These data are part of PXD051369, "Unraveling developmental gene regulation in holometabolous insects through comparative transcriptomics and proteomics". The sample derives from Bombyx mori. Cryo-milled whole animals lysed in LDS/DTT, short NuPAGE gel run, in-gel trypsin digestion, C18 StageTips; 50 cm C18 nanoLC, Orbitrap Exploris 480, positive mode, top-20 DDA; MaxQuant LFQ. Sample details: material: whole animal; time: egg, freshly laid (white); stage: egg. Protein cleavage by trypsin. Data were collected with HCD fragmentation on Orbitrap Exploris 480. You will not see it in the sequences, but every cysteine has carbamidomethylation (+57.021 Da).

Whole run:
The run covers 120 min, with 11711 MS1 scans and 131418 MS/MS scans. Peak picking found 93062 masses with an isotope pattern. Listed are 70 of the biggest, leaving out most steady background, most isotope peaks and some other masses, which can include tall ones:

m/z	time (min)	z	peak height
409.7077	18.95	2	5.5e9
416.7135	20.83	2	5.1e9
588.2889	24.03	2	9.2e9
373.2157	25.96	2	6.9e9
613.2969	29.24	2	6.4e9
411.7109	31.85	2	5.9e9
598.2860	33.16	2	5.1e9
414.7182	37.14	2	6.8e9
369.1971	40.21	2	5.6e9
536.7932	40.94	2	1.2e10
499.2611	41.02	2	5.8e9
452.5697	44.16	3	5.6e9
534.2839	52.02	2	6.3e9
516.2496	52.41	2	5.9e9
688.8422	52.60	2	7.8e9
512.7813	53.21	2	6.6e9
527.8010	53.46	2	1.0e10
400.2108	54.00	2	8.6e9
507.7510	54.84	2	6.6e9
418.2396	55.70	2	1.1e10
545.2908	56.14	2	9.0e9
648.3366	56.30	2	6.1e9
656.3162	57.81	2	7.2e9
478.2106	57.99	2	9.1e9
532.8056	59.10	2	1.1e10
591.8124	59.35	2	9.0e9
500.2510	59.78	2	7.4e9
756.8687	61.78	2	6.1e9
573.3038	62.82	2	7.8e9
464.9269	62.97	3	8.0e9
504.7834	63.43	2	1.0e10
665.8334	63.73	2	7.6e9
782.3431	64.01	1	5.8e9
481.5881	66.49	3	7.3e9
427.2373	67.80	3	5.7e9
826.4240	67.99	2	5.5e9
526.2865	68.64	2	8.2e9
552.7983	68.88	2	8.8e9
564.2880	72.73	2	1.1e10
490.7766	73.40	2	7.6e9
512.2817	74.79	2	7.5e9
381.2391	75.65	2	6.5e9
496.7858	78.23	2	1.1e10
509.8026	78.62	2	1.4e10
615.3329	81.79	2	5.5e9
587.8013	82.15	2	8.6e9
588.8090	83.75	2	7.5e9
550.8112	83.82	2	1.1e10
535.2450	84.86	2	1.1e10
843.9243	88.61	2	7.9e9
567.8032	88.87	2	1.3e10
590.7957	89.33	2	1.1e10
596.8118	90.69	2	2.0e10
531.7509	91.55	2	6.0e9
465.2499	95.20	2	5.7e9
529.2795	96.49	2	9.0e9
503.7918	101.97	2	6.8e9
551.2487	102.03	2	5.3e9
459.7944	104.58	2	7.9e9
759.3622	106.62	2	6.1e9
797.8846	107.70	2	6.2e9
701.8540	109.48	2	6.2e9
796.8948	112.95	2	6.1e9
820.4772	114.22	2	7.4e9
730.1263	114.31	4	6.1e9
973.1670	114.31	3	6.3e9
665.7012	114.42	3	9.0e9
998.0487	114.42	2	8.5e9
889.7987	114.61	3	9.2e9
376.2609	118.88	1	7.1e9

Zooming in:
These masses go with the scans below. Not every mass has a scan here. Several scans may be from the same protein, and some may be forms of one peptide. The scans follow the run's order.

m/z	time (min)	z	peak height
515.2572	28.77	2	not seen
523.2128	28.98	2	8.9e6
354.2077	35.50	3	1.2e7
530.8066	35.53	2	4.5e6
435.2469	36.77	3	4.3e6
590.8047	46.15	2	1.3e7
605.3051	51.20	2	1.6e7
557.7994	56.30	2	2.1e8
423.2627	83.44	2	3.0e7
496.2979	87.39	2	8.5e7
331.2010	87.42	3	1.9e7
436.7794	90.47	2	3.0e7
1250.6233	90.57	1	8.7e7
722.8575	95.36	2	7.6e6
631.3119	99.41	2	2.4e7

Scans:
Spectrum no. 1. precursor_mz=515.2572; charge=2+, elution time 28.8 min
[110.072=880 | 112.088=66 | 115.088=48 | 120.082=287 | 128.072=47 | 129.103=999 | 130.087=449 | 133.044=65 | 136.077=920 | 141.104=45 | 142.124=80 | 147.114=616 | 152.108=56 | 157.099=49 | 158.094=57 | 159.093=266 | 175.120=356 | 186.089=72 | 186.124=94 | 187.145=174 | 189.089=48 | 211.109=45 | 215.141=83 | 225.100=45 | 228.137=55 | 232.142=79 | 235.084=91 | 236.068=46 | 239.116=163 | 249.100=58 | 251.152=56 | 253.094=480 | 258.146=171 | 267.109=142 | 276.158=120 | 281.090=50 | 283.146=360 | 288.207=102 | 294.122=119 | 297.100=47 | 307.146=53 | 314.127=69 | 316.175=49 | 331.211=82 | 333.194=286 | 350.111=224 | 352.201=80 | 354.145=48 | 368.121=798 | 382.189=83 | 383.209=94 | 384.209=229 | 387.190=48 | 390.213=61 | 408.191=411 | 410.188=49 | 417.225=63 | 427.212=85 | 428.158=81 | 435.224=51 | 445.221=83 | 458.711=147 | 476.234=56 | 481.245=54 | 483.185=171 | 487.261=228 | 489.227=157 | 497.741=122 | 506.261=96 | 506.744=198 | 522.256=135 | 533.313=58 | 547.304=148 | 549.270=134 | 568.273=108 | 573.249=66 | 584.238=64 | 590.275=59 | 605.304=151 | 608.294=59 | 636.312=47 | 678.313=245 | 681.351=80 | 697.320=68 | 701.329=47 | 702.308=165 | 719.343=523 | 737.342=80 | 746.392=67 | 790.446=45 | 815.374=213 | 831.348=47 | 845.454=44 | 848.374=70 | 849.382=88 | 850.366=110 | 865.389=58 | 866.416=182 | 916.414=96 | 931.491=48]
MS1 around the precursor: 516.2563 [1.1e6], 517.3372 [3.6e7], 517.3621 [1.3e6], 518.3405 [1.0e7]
Suggested sequence: LTHESEWK, very strong, 99%
Protein: Probable arginine--tRNA ligase, cytoplasmic (101737924, A0A8R1WK71)
Peaks accounted for: y1 = 147.114; y2 = 333.194; y4 = 549.270; y5 = 678.313; y6 = 815.374; y6(2+) = 408.191; y7 = 916.414; y7(2+) = 458.711; b2 = 215.141; b3 = 352.201; b4 = 481.245; b5 = 568.273; b6 = 697.320; y1-H2O = 129.103; y1-NH3 = 130.087; b7-H2O = 865.389; a2 = 187.145; prec-NH3(2+) = 506.744; int HES = 354.145; int HESE = 483.185; imm. H = 110.072; imm. W = 159.093

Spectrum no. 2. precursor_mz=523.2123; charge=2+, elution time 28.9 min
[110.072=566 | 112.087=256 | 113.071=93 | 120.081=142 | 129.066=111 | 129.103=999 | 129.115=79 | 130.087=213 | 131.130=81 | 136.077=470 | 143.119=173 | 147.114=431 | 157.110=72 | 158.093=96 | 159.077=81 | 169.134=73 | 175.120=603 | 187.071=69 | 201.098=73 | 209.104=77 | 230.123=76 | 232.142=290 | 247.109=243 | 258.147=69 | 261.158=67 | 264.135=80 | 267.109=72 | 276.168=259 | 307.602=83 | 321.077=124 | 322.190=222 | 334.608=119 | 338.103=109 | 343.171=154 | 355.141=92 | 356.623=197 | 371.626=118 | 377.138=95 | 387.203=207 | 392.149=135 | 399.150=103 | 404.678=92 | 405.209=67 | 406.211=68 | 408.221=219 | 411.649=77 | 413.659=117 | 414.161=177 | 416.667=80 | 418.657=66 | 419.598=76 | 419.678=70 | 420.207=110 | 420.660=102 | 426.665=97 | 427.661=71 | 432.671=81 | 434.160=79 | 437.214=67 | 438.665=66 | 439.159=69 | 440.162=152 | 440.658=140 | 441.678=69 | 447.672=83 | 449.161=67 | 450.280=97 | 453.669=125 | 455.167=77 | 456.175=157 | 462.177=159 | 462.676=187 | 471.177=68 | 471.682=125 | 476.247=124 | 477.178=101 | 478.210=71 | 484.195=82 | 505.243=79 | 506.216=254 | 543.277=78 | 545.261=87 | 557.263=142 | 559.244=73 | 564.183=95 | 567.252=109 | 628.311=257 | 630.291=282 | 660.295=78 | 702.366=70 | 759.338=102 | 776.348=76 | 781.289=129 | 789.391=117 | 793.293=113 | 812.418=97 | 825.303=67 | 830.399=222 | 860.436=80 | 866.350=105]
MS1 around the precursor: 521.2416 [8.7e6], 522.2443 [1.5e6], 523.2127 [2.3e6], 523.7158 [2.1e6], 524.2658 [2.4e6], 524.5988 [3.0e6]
Suggested sequence: none found

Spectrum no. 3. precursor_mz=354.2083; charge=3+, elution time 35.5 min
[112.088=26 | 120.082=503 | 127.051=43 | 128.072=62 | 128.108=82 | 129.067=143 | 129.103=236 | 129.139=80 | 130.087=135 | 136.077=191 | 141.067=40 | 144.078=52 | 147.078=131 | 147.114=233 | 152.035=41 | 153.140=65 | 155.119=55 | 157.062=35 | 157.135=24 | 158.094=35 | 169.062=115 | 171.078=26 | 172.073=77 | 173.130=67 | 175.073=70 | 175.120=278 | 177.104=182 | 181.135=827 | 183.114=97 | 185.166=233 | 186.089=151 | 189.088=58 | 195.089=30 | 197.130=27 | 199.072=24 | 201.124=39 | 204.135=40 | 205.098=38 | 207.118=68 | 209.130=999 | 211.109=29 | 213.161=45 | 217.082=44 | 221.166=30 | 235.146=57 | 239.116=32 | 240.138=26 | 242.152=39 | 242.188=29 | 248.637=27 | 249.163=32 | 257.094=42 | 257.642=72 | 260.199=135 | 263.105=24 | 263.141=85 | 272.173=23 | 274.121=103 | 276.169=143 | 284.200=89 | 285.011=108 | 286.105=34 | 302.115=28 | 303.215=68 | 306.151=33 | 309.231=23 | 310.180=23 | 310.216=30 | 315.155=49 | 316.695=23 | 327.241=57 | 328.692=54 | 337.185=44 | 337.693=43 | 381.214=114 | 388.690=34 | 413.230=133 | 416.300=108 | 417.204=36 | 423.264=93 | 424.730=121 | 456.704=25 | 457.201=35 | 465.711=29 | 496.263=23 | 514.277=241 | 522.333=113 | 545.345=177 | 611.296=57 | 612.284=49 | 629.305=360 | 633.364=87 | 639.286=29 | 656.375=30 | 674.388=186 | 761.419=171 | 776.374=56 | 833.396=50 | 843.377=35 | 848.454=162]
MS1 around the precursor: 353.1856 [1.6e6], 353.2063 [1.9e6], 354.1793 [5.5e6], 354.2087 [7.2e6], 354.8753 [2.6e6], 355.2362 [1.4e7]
Suggested sequence: VLSSEELKR, very strong, 99%
Protein: Probable arginine--tRNA ligase, cytoplasmic (101737924, A0A8R1WK71)
Peaks accounted for: y1 = 175.120; y2 = 303.215; y3 = 416.300; y4 = 545.345; y5 = 674.388; y6 = 761.419; y6(2+) = 381.214; y7 = 848.454; y7(2+) = 424.730; b2 = 213.161; y1-NH3 = 158.094; y5-H2O = 656.375; y5-H2O(2+) = 328.692; a2 = 185.166; imm. R-NH3 = 112.088
Probably mixed in: INGFDTHTR [z=3] - y2 = 276.169; y3 = 413.230; y4 = 514.277; y5 = 629.305; y6 = 776.374; y7 = 833.396

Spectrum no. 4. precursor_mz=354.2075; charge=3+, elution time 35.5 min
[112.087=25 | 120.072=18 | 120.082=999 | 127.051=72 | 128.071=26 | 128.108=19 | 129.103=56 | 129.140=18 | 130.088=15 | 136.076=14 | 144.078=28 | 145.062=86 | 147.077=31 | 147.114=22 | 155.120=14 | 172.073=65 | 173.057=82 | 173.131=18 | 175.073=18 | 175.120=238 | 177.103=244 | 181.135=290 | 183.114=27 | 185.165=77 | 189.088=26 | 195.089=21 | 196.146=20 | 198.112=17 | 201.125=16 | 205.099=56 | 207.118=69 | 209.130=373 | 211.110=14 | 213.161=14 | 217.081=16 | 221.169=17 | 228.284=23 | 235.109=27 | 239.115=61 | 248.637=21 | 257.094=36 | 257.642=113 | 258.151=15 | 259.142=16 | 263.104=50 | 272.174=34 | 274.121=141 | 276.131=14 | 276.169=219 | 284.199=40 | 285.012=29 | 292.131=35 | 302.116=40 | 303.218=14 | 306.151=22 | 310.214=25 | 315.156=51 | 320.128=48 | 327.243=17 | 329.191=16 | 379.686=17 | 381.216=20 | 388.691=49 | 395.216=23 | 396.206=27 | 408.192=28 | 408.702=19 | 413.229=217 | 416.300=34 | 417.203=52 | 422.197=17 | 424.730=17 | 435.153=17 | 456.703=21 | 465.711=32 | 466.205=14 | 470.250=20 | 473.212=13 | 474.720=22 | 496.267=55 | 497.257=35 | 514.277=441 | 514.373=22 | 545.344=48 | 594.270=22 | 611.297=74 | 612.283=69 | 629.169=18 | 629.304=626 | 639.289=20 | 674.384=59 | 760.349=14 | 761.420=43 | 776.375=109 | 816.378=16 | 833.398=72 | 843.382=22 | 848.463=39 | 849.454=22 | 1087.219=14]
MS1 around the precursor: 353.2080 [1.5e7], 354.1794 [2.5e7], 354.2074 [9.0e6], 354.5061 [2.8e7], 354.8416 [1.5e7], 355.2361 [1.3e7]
Same precursor as scan 3 and at about the same time. The peaks in common include that scan's y1, y2, y3, y4, y5, y6, y6(2+) and y7(2+).
Suggested sequence: VLSSEELKR, strong, 90%
Protein: Probable arginine--tRNA ligase, cytoplasmic (101737924, A0A8R1WK71)
Peaks accounted for: y1 = 175.120; y2 = 303.218; y3 = 416.300; y4 = 545.344; y5 = 674.384; y6 = 761.420; y6(2+) = 381.216; y7(2+) = 424.730; b2 = 213.161; a2 = 185.165; imm. R-NH3 = 112.087
Probably mixed in: INGFDTHTR [z=3] - y2 = 276.169; y3 = 413.229; y4 = 514.277; y5 = 629.304; y6 = 776.375; y7 = 833.398

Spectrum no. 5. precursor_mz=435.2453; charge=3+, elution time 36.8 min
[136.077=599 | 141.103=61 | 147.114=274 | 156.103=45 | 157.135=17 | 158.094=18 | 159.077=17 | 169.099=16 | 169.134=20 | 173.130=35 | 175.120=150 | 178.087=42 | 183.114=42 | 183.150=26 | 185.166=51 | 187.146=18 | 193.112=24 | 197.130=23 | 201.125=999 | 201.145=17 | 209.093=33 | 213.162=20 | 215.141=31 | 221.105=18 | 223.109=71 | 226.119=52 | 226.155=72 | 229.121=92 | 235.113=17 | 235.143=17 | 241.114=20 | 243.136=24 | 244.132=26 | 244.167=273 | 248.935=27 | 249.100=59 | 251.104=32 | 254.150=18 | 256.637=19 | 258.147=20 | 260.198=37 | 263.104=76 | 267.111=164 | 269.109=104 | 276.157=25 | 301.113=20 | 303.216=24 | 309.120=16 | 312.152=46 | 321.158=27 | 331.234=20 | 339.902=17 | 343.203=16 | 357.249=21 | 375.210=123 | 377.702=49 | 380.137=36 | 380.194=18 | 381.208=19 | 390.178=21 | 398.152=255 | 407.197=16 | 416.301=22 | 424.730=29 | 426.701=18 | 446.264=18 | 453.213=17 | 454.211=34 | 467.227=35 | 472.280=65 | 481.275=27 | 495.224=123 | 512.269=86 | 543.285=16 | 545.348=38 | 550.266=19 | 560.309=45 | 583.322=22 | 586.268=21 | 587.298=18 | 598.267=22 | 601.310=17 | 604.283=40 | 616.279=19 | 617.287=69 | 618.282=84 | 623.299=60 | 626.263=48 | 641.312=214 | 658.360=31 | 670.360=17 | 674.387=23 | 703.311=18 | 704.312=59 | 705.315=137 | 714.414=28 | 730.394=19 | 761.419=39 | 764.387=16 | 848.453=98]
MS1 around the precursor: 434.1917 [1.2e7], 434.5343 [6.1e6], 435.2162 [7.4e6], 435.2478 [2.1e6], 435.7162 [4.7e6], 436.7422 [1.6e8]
Relative to scan 3, this peptide measures about 243.11 Da heavier. The peaks in common include that scan's y2, y3, y4, y5, y6, y6(2+), y7 and y7(2+).
Suggested sequence: DKVLSSEELKR, strong, 90%
Protein: Probable arginine--tRNA ligase, cytoplasmic (101737924, A0A8R1WK71)
Peaks accounted for: y1 = 175.120; y2 = 303.216; y3 = 416.301; y4 = 545.348; y5 = 674.387; y6 = 761.419; y6(2+) = 381.208; y7 = 848.453; y7(2+) = 424.730; y8(2+) = 481.275; b2 = 244.132; b3 = 343.203; y1-NH3 = 158.094; b2-H2O = 226.119

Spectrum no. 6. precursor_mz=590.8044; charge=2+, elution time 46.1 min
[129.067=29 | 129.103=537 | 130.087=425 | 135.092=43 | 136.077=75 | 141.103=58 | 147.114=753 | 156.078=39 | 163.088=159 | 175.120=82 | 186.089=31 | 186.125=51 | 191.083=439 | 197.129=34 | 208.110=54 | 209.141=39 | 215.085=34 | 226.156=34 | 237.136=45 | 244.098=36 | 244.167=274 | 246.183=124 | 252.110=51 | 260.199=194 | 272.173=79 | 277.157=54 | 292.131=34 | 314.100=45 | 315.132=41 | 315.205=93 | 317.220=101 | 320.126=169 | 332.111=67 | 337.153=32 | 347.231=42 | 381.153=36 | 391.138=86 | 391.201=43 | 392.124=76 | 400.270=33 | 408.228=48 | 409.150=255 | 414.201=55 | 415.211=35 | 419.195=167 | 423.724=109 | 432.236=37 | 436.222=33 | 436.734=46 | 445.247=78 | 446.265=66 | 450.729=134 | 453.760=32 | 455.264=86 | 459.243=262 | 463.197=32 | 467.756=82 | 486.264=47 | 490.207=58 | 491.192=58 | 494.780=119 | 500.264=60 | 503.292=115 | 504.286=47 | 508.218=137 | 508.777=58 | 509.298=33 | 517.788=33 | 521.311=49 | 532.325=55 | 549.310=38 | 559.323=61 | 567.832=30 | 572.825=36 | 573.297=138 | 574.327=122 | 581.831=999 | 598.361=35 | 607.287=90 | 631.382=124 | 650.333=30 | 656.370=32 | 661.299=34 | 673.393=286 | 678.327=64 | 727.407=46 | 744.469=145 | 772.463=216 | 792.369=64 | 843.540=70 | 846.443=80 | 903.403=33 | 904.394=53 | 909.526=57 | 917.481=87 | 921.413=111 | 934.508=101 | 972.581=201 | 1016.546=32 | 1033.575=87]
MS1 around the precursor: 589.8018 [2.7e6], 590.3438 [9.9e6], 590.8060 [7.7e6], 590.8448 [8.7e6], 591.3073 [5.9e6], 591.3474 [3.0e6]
Suggested sequence: DYDRKNELK, moderate, 70%
Protein: Coiled-coil domain-containing protein 40 (A0A8R2R5F9), if the peptide is right
Peaks accounted for: y1 = 147.114; y2 = 260.199; y4 = 503.292; y5 = 631.382; b5 = 678.327; b6 = 792.369; b7 = 921.413; y1-H2O = 129.103; y1-NH3 = 130.087; y4-NH3 = 486.264; b5-NH3 = 661.299; b7-H2O = 903.403; b7-NH3 = 904.394; a5 = 650.333; imm. Y = 136.077

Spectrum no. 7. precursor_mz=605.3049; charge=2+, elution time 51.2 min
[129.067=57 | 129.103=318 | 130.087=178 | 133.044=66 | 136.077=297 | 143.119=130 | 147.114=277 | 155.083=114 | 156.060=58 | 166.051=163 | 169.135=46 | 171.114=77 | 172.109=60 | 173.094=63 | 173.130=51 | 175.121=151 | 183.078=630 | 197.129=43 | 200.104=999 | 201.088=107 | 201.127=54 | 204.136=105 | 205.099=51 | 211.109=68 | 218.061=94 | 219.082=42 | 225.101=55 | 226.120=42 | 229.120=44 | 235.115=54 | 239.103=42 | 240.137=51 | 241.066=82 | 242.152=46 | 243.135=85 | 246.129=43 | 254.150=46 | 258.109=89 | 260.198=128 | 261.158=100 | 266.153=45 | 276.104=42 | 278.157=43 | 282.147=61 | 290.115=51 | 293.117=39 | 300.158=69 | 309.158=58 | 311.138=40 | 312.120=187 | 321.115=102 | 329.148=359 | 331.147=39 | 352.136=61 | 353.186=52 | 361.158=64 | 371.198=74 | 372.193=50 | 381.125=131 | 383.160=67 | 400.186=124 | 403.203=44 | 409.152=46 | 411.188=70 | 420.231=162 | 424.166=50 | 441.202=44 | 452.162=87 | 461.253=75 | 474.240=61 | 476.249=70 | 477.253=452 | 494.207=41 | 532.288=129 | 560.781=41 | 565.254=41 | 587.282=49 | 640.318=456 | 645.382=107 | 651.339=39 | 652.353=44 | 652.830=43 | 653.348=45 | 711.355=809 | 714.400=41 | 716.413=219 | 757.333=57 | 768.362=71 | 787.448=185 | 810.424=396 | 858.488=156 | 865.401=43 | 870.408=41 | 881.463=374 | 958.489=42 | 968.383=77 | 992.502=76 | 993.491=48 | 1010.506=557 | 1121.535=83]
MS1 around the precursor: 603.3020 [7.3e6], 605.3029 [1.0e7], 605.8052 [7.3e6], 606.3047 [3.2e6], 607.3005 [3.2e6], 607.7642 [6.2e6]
Suggested sequence: AQEAVAYGCIK, very strong, 99%
Protein: Probable arginine--tRNA ligase, cytoplasmic (101737924, A0A8R1WK71)
Peaks accounted for: y1 = 147.114; y2 = 260.198; y3 = 420.231; y4 = 477.253; y5 = 640.318; y6 = 711.355; y7 = 810.424; y8 = 881.463; y9 = 1010.506; b2 = 200.104; b3 = 329.148; b4 = 400.186; y1-H2O = 129.103; y1-NH3 = 130.087; y3-NH3 = 403.203; y9-H2O = 992.502; y10-NH3 = 1121.535; y10-H2O(2+) = 560.781; b2-NH3 = 183.078; b3-H2O = 311.138; b3-NH3 = 312.120; b4-NH3 = 383.160; a2 = 172.109; a4 = 372.193; int AV-CO = 143.119; int AV = 171.114; int EA-CO = 173.094; int EA = 201.088; int GC = 218.061; int AVA = 242.152; int QE = 258.109; int EAV-H2O = 282.147; int EAV = 300.158; int GCI = 331.147; int EAVA = 371.198; int YGC = 381.125; int AYGC = 452.162; imm. C(cam) = 133.044; imm. Y = 136.077

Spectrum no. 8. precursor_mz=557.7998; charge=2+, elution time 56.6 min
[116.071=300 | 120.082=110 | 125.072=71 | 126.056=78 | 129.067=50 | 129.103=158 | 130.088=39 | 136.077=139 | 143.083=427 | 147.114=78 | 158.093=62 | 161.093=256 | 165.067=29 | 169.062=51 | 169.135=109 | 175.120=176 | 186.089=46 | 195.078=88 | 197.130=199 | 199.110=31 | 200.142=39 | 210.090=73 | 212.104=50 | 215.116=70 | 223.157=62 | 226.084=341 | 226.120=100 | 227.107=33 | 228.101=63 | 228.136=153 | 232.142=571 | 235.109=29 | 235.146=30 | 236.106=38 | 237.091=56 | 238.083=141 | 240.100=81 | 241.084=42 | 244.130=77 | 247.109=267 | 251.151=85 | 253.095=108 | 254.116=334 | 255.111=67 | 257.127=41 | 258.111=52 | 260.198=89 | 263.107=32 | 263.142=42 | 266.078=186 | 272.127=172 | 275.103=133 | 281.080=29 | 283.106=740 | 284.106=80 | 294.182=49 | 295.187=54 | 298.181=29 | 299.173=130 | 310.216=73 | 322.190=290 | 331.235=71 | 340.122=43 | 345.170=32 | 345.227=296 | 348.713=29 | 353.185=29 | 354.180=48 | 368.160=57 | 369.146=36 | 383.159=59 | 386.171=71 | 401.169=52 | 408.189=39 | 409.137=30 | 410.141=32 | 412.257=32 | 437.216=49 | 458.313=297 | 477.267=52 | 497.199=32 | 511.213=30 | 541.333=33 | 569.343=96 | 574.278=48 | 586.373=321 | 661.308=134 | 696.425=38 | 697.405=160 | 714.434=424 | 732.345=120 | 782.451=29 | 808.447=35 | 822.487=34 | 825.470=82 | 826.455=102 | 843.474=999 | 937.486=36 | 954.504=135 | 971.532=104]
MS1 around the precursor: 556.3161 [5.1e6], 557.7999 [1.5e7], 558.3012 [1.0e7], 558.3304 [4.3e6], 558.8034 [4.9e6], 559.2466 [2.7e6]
Suggested sequence: unidentified

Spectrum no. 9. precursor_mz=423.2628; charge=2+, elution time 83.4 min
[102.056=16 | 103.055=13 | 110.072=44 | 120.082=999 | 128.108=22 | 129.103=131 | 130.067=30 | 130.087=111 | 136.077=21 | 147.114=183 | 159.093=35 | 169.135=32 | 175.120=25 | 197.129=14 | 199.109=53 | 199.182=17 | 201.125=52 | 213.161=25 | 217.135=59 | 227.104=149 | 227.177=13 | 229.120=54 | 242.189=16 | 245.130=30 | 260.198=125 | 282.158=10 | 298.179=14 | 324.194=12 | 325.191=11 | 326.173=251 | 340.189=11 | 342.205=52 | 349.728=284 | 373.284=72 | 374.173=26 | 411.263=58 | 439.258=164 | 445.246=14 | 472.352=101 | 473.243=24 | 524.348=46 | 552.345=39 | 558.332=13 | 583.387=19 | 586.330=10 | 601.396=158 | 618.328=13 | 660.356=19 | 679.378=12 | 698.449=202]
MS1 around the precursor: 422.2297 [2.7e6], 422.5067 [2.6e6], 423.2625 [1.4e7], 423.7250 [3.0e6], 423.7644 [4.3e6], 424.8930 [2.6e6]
Suggested sequence: FPEVILK, very strong, 99%
Protein: Probable arginine--tRNA ligase, cytoplasmic (101737924, A0A8R1WK71)
Peaks accounted for: y1 = 147.114; y2 = 260.198; y3 = 373.284; y4 = 472.352; y5 = 601.396; y6 = 698.449; y6(2+) = 349.728; b2 = 245.130; b3 = 374.173; b4 = 473.243; b5 = 586.330; y1-H2O = 129.103; y1-NH3 = 130.087; y2-H2O = 242.189; y5-H2O = 583.387; a2 = 217.135; a4 = 445.246; a5 = 558.332; int PE-CO = 199.109; int IL-CO = 199.182; int EV-CO = 201.125; int VI = 213.161; int PE = 227.104; int IL = 227.177; int EV = 229.120; int EVI-H2O = 324.194; int PEV = 326.173; int EVI = 342.205; int PEVI = 439.258; int PEVIL = 552.345; imm. E = 102.056; imm. F = 120.082

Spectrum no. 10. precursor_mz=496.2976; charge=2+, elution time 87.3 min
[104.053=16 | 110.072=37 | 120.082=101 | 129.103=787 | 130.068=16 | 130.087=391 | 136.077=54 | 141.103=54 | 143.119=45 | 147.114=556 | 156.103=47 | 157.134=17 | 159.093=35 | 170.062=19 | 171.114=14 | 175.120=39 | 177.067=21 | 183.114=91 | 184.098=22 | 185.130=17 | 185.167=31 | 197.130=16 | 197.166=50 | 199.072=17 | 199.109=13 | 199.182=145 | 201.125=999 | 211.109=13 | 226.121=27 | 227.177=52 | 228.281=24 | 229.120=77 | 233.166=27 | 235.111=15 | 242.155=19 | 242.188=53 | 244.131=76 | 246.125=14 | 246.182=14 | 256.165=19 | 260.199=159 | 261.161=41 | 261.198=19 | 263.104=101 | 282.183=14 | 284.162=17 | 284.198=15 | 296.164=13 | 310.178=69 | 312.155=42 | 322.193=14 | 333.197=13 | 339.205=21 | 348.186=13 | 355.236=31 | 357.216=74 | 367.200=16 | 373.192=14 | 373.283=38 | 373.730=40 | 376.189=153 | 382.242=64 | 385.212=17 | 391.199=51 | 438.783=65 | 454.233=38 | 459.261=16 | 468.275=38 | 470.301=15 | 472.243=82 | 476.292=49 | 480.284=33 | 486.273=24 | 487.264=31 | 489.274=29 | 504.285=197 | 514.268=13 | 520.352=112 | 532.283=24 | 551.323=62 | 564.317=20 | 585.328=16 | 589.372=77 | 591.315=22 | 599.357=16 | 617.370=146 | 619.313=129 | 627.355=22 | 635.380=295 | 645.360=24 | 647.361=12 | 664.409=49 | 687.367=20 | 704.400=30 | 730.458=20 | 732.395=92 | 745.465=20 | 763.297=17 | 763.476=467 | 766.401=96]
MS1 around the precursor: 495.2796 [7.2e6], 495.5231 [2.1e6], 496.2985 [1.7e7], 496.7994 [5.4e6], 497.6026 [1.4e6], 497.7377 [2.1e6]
Suggested sequence: DIKDFLIK, very strong, 99%
Protein: Large ribosomal subunit protein eL38 (RpL38, Q5UAP8)
Peaks accounted for: y1 = 147.114; y2 = 260.199; y3 = 373.283; y4 = 520.352; y5 = 635.380; y6 = 763.476; y6(2+) = 382.242; y7(2+) = 438.783; b2 = 229.120; b3 = 357.216; b4 = 472.243; b5 = 619.313; b6 = 732.395; y1-H2O = 129.103; y1-NH3 = 130.087; y2-H2O = 242.188; y5-H2O = 617.370; y6-H2O = 745.465; y6-NH3(2+) = 373.730; b2-H2O = 211.109; b3-H2O = 339.205; b4-H2O = 454.233; a2 = 201.125; a5 = 591.315; a6 = 704.400; int LI-CO = 199.182; int LI = 227.177; int FL-CO = 233.166; int DF-CO = 235.111; int KD = 244.131; int FL = 261.161; int DF = 263.104; int DFL = 376.189; int KDF = 391.199; int DFLI = 489.274; int IKDF = 504.285; imm. F = 120.082

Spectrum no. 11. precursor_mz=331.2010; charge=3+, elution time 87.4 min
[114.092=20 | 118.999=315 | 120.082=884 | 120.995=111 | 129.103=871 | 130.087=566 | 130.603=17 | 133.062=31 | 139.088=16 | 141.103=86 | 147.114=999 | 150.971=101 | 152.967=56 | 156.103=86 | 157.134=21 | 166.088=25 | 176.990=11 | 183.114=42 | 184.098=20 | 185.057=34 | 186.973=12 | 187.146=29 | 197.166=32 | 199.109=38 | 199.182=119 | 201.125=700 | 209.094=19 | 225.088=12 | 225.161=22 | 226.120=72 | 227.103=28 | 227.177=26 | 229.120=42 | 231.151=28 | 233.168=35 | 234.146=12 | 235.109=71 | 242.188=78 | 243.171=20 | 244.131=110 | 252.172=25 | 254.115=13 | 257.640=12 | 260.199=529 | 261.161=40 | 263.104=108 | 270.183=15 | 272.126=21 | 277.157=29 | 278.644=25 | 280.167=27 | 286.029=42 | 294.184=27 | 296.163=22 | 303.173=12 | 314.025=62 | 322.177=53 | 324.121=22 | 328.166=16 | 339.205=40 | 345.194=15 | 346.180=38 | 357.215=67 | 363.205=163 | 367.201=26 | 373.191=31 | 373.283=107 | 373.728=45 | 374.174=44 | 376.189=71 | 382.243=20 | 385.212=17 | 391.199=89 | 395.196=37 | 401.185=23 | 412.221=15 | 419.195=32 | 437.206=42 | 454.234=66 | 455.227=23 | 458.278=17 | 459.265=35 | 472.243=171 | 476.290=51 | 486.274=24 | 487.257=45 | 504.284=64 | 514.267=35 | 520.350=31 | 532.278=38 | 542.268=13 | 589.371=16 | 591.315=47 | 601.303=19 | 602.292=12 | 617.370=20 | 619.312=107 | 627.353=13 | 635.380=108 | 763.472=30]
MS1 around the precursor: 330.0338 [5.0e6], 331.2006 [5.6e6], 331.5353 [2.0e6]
The same neutral mass as scan 10, at another charge and at about the same time. The peaks in common include that scan's b5, y1, y2, y3, y4, y5, y6 and y6(2+).
Suggested sequence: DIKDFLIK, very strong, 99%
Protein: Large ribosomal subunit protein eL38 (RpL38, Q5UAP8)
Peaks accounted for: y1 = 147.114; y2 = 260.199; y2(2+) = 130.603; y3 = 373.283; y3(2+) = 187.146; y4 = 520.350; y5 = 635.380; y6 = 763.472; y6(2+) = 382.243; b2 = 229.120; b3 = 357.215; b4 = 472.243; b5 = 619.312; y1-H2O = 129.103; y1-NH3 = 130.087; y2-H2O = 242.188; y2-NH3 = 243.171; y5-H2O = 617.370; y6-NH3(2+) = 373.728; b3-H2O = 339.205; b4-H2O = 454.234; b5-H2O = 601.303; a2 = 201.125; a5 = 591.315; int LI-CO = 199.182; int LI = 227.177; int FL-CO = 233.168; int DF-CO = 235.109; int KD = 244.131; int FL = 261.161; int DF = 263.104; int DFL = 376.189; int KDF = 391.199; int IKDF = 504.284; imm. F = 120.082

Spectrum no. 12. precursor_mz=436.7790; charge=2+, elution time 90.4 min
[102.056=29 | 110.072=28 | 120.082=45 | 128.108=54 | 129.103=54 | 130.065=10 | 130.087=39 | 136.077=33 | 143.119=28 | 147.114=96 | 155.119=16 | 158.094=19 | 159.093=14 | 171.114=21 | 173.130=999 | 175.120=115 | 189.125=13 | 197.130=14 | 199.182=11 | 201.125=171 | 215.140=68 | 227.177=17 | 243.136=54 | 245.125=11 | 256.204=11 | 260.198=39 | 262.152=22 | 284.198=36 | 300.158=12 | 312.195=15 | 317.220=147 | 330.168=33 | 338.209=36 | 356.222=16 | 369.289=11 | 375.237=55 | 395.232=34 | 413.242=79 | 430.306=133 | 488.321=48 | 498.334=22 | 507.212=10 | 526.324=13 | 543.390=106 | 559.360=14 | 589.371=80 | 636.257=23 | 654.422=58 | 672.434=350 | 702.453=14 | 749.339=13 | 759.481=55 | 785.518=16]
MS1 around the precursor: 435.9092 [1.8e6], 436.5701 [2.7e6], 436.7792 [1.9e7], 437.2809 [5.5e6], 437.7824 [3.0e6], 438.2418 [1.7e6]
Suggested sequence: SLEILGIK, very strong, 99%
Protein: Probable arginine--tRNA ligase, cytoplasmic (101737924, A0A8R1WK71)
Peaks accounted for: y1 = 147.114; y2 = 260.198; y3 = 317.220; y4 = 430.306; y5 = 543.390; y6 = 672.434; y7 = 785.518; b2 = 201.125; b3 = 330.168; y1-H2O = 129.103; y1-NH3 = 130.087; y6-H2O = 654.422; a2 = 173.130; int LG-CO = 143.119; int LG = 171.114; int IL-CO = 199.182; int LE-CO = 215.140; int IL = 227.177; int LE = 243.136; int ILG = 284.198; int LEI-H2O = 338.209; int LEI = 356.222; int EILG = 413.242; imm. E = 102.056

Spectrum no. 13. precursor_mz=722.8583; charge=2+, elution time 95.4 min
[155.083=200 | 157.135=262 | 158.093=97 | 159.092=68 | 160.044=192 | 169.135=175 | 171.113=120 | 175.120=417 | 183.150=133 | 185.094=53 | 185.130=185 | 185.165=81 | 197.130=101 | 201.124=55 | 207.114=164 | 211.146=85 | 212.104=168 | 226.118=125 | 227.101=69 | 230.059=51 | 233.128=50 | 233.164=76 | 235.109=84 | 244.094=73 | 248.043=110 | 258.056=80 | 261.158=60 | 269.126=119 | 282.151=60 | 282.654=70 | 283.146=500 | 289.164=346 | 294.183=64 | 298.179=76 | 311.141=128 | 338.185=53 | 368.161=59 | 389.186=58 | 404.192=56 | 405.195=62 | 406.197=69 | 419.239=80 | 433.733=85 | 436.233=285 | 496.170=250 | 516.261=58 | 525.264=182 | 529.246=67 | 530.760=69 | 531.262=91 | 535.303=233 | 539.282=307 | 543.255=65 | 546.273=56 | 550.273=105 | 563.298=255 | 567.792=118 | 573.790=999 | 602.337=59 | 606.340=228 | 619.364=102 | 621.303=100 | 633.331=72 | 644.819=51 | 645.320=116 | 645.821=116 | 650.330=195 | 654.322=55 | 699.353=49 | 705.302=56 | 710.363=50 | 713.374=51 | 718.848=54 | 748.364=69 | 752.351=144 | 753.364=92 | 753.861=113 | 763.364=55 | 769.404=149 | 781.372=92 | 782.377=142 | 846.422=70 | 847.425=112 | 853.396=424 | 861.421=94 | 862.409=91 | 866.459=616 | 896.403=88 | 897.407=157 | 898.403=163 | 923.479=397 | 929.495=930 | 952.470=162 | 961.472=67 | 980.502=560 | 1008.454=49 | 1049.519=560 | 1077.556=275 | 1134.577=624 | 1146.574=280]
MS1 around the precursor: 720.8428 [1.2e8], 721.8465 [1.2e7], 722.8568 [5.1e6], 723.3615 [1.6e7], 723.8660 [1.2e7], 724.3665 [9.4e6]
Suggested sequence: FYGPGGPYAVFGGR, very strong, 99%
Protein: Progesterone membrane binding protein (692962, Q2F5N3)
Peaks accounted for: y1 = 175.120; y3 = 289.164; y4 = 436.233; y5 = 535.303; y6 = 606.340; y7 = 769.404; y8 = 866.459; y8(2+) = 433.733; y9 = 923.479; y10 = 980.502; y11 = 1077.556; y11(2+) = 539.282; y12 = 1134.577; y12(2+) = 567.792; b2 = 311.141; b3 = 368.161; y1-NH3 = 158.093; a2 = 283.146; int GPG = 212.104; int GPGG = 269.126; int GPYA = 389.186
Probably mixed in: LGEPPVTMSDMLR [z=2] - b2 = 171.113; y5 = 621.303; y6 = 752.351; y7 = 853.396; y8 = 952.470; y9 = 1049.519; y10 = 1146.574

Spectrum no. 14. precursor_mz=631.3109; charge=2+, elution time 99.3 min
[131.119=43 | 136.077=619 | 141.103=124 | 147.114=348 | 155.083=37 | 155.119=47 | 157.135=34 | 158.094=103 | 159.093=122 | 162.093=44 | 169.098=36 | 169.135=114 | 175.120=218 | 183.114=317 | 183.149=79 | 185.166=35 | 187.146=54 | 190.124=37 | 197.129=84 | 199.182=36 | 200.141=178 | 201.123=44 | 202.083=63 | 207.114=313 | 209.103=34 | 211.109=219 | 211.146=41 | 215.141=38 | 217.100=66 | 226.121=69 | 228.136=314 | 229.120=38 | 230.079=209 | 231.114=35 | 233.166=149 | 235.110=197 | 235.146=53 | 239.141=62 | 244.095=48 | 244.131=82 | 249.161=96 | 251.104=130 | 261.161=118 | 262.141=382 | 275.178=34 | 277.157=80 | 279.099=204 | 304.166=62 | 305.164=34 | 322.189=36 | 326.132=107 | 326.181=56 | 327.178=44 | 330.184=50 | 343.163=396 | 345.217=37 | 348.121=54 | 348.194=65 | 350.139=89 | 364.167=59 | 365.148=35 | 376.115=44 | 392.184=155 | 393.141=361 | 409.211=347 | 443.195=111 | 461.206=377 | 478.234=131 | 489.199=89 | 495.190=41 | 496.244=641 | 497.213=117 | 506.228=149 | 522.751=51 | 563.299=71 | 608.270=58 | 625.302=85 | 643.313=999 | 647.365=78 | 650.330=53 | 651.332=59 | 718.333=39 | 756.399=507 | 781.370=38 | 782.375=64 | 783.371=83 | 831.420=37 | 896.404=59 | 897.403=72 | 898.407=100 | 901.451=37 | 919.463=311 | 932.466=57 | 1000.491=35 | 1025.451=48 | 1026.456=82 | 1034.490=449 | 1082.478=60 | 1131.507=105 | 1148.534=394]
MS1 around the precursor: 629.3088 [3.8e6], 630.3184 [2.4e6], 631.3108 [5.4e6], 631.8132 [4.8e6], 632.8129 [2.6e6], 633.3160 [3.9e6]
Suggested sequence: INDYIFSFDK, very strong, 99%
Protein: Probable arginine--tRNA ligase, cytoplasmic (101737924, A0A8R1WK71)
Peaks accounted for: y1 = 147.114; y2 = 262.141; y3 = 409.211; y4 = 496.244; y5 = 643.313; y6 = 756.399; y7 = 919.463; y8 = 1034.490; y9 = 1148.534; b2 = 228.136; b3 = 343.163; b4 = 506.228; b8 = 1000.491; y2-H2O = 244.131; y3-NH3 = 392.184; y4-H2O = 478.234; y5-H2O = 625.302; y7-H2O = 901.451; y9-NH3 = 1131.507; b2-NH3 = 211.109; b4-NH3 = 489.199; a2 = 200.141; int ND-CO = 202.083; int FS-CO = 207.114; int FS-H2O = 217.100; int ND = 230.079; int IF-CO = 233.166; int FS = 235.110; int YI-CO = 249.161; int DY-CO = 251.104; int IF = 261.161; int YI = 277.157; int DY = 279.099; int IFS-H2O = 330.184; int IFS = 348.194; int SFD = 350.139; int NDY = 393.141; imm. Y = 136.077

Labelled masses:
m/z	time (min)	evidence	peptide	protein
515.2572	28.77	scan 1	LTHESEWK	Probable arginine--tRNA ligase, cytoplasmic (A0A8R1WK71)
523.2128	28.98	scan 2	not assigned	-
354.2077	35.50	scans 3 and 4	VLSSEELKR	Probable arginine--tRNA ligase, cytoplasmic (A0A8R1WK71)
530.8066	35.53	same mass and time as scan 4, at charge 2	VLSSEELKR	Probable arginine--tRNA ligase, cytoplasmic (A0A8R1WK71)
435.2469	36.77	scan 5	DKVLSSEELKR	Probable arginine--tRNA ligase, cytoplasmic (A0A8R1WK71)
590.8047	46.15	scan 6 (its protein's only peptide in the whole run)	DYDRKNELK (uncertain)	Coiled-coil domain-containing protein 40 (A0A8R2R5F9), if the peptide is right (rests on one peptide)
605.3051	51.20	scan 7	AQEAVAYGCIK	Probable arginine--tRNA ligase, cytoplasmic (A0A8R1WK71)
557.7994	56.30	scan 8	not assigned	-
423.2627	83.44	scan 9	FPEVILK	Probable arginine--tRNA ligase, cytoplasmic (A0A8R1WK71)
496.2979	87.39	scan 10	DIKDFLIK	RpL38
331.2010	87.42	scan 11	DIKDFLIK	RpL38
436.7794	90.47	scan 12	SLEILGIK	Probable arginine--tRNA ligase, cytoplasmic (A0A8R1WK71)
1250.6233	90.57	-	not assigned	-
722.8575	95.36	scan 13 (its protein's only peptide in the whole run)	FYGPGGPYAVFGGR	Progesterone membrane binding protein (Q2F5N3) (rests on one peptide)
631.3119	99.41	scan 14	INDYIFSFDK	Probable arginine--tRNA ligase, cytoplasmic (A0A8R1WK71)

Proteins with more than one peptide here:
- Scans 1, 3, 4, 5, 7, 9, 12 and 14: 7 peptides of Probable arginine--tRNA ligase, cytoplasmic (101737924, A0A8R1WK71). These scans cover residues 507-528, 537-546, 590-597, 605-611 and 671-678 of its 683 residues.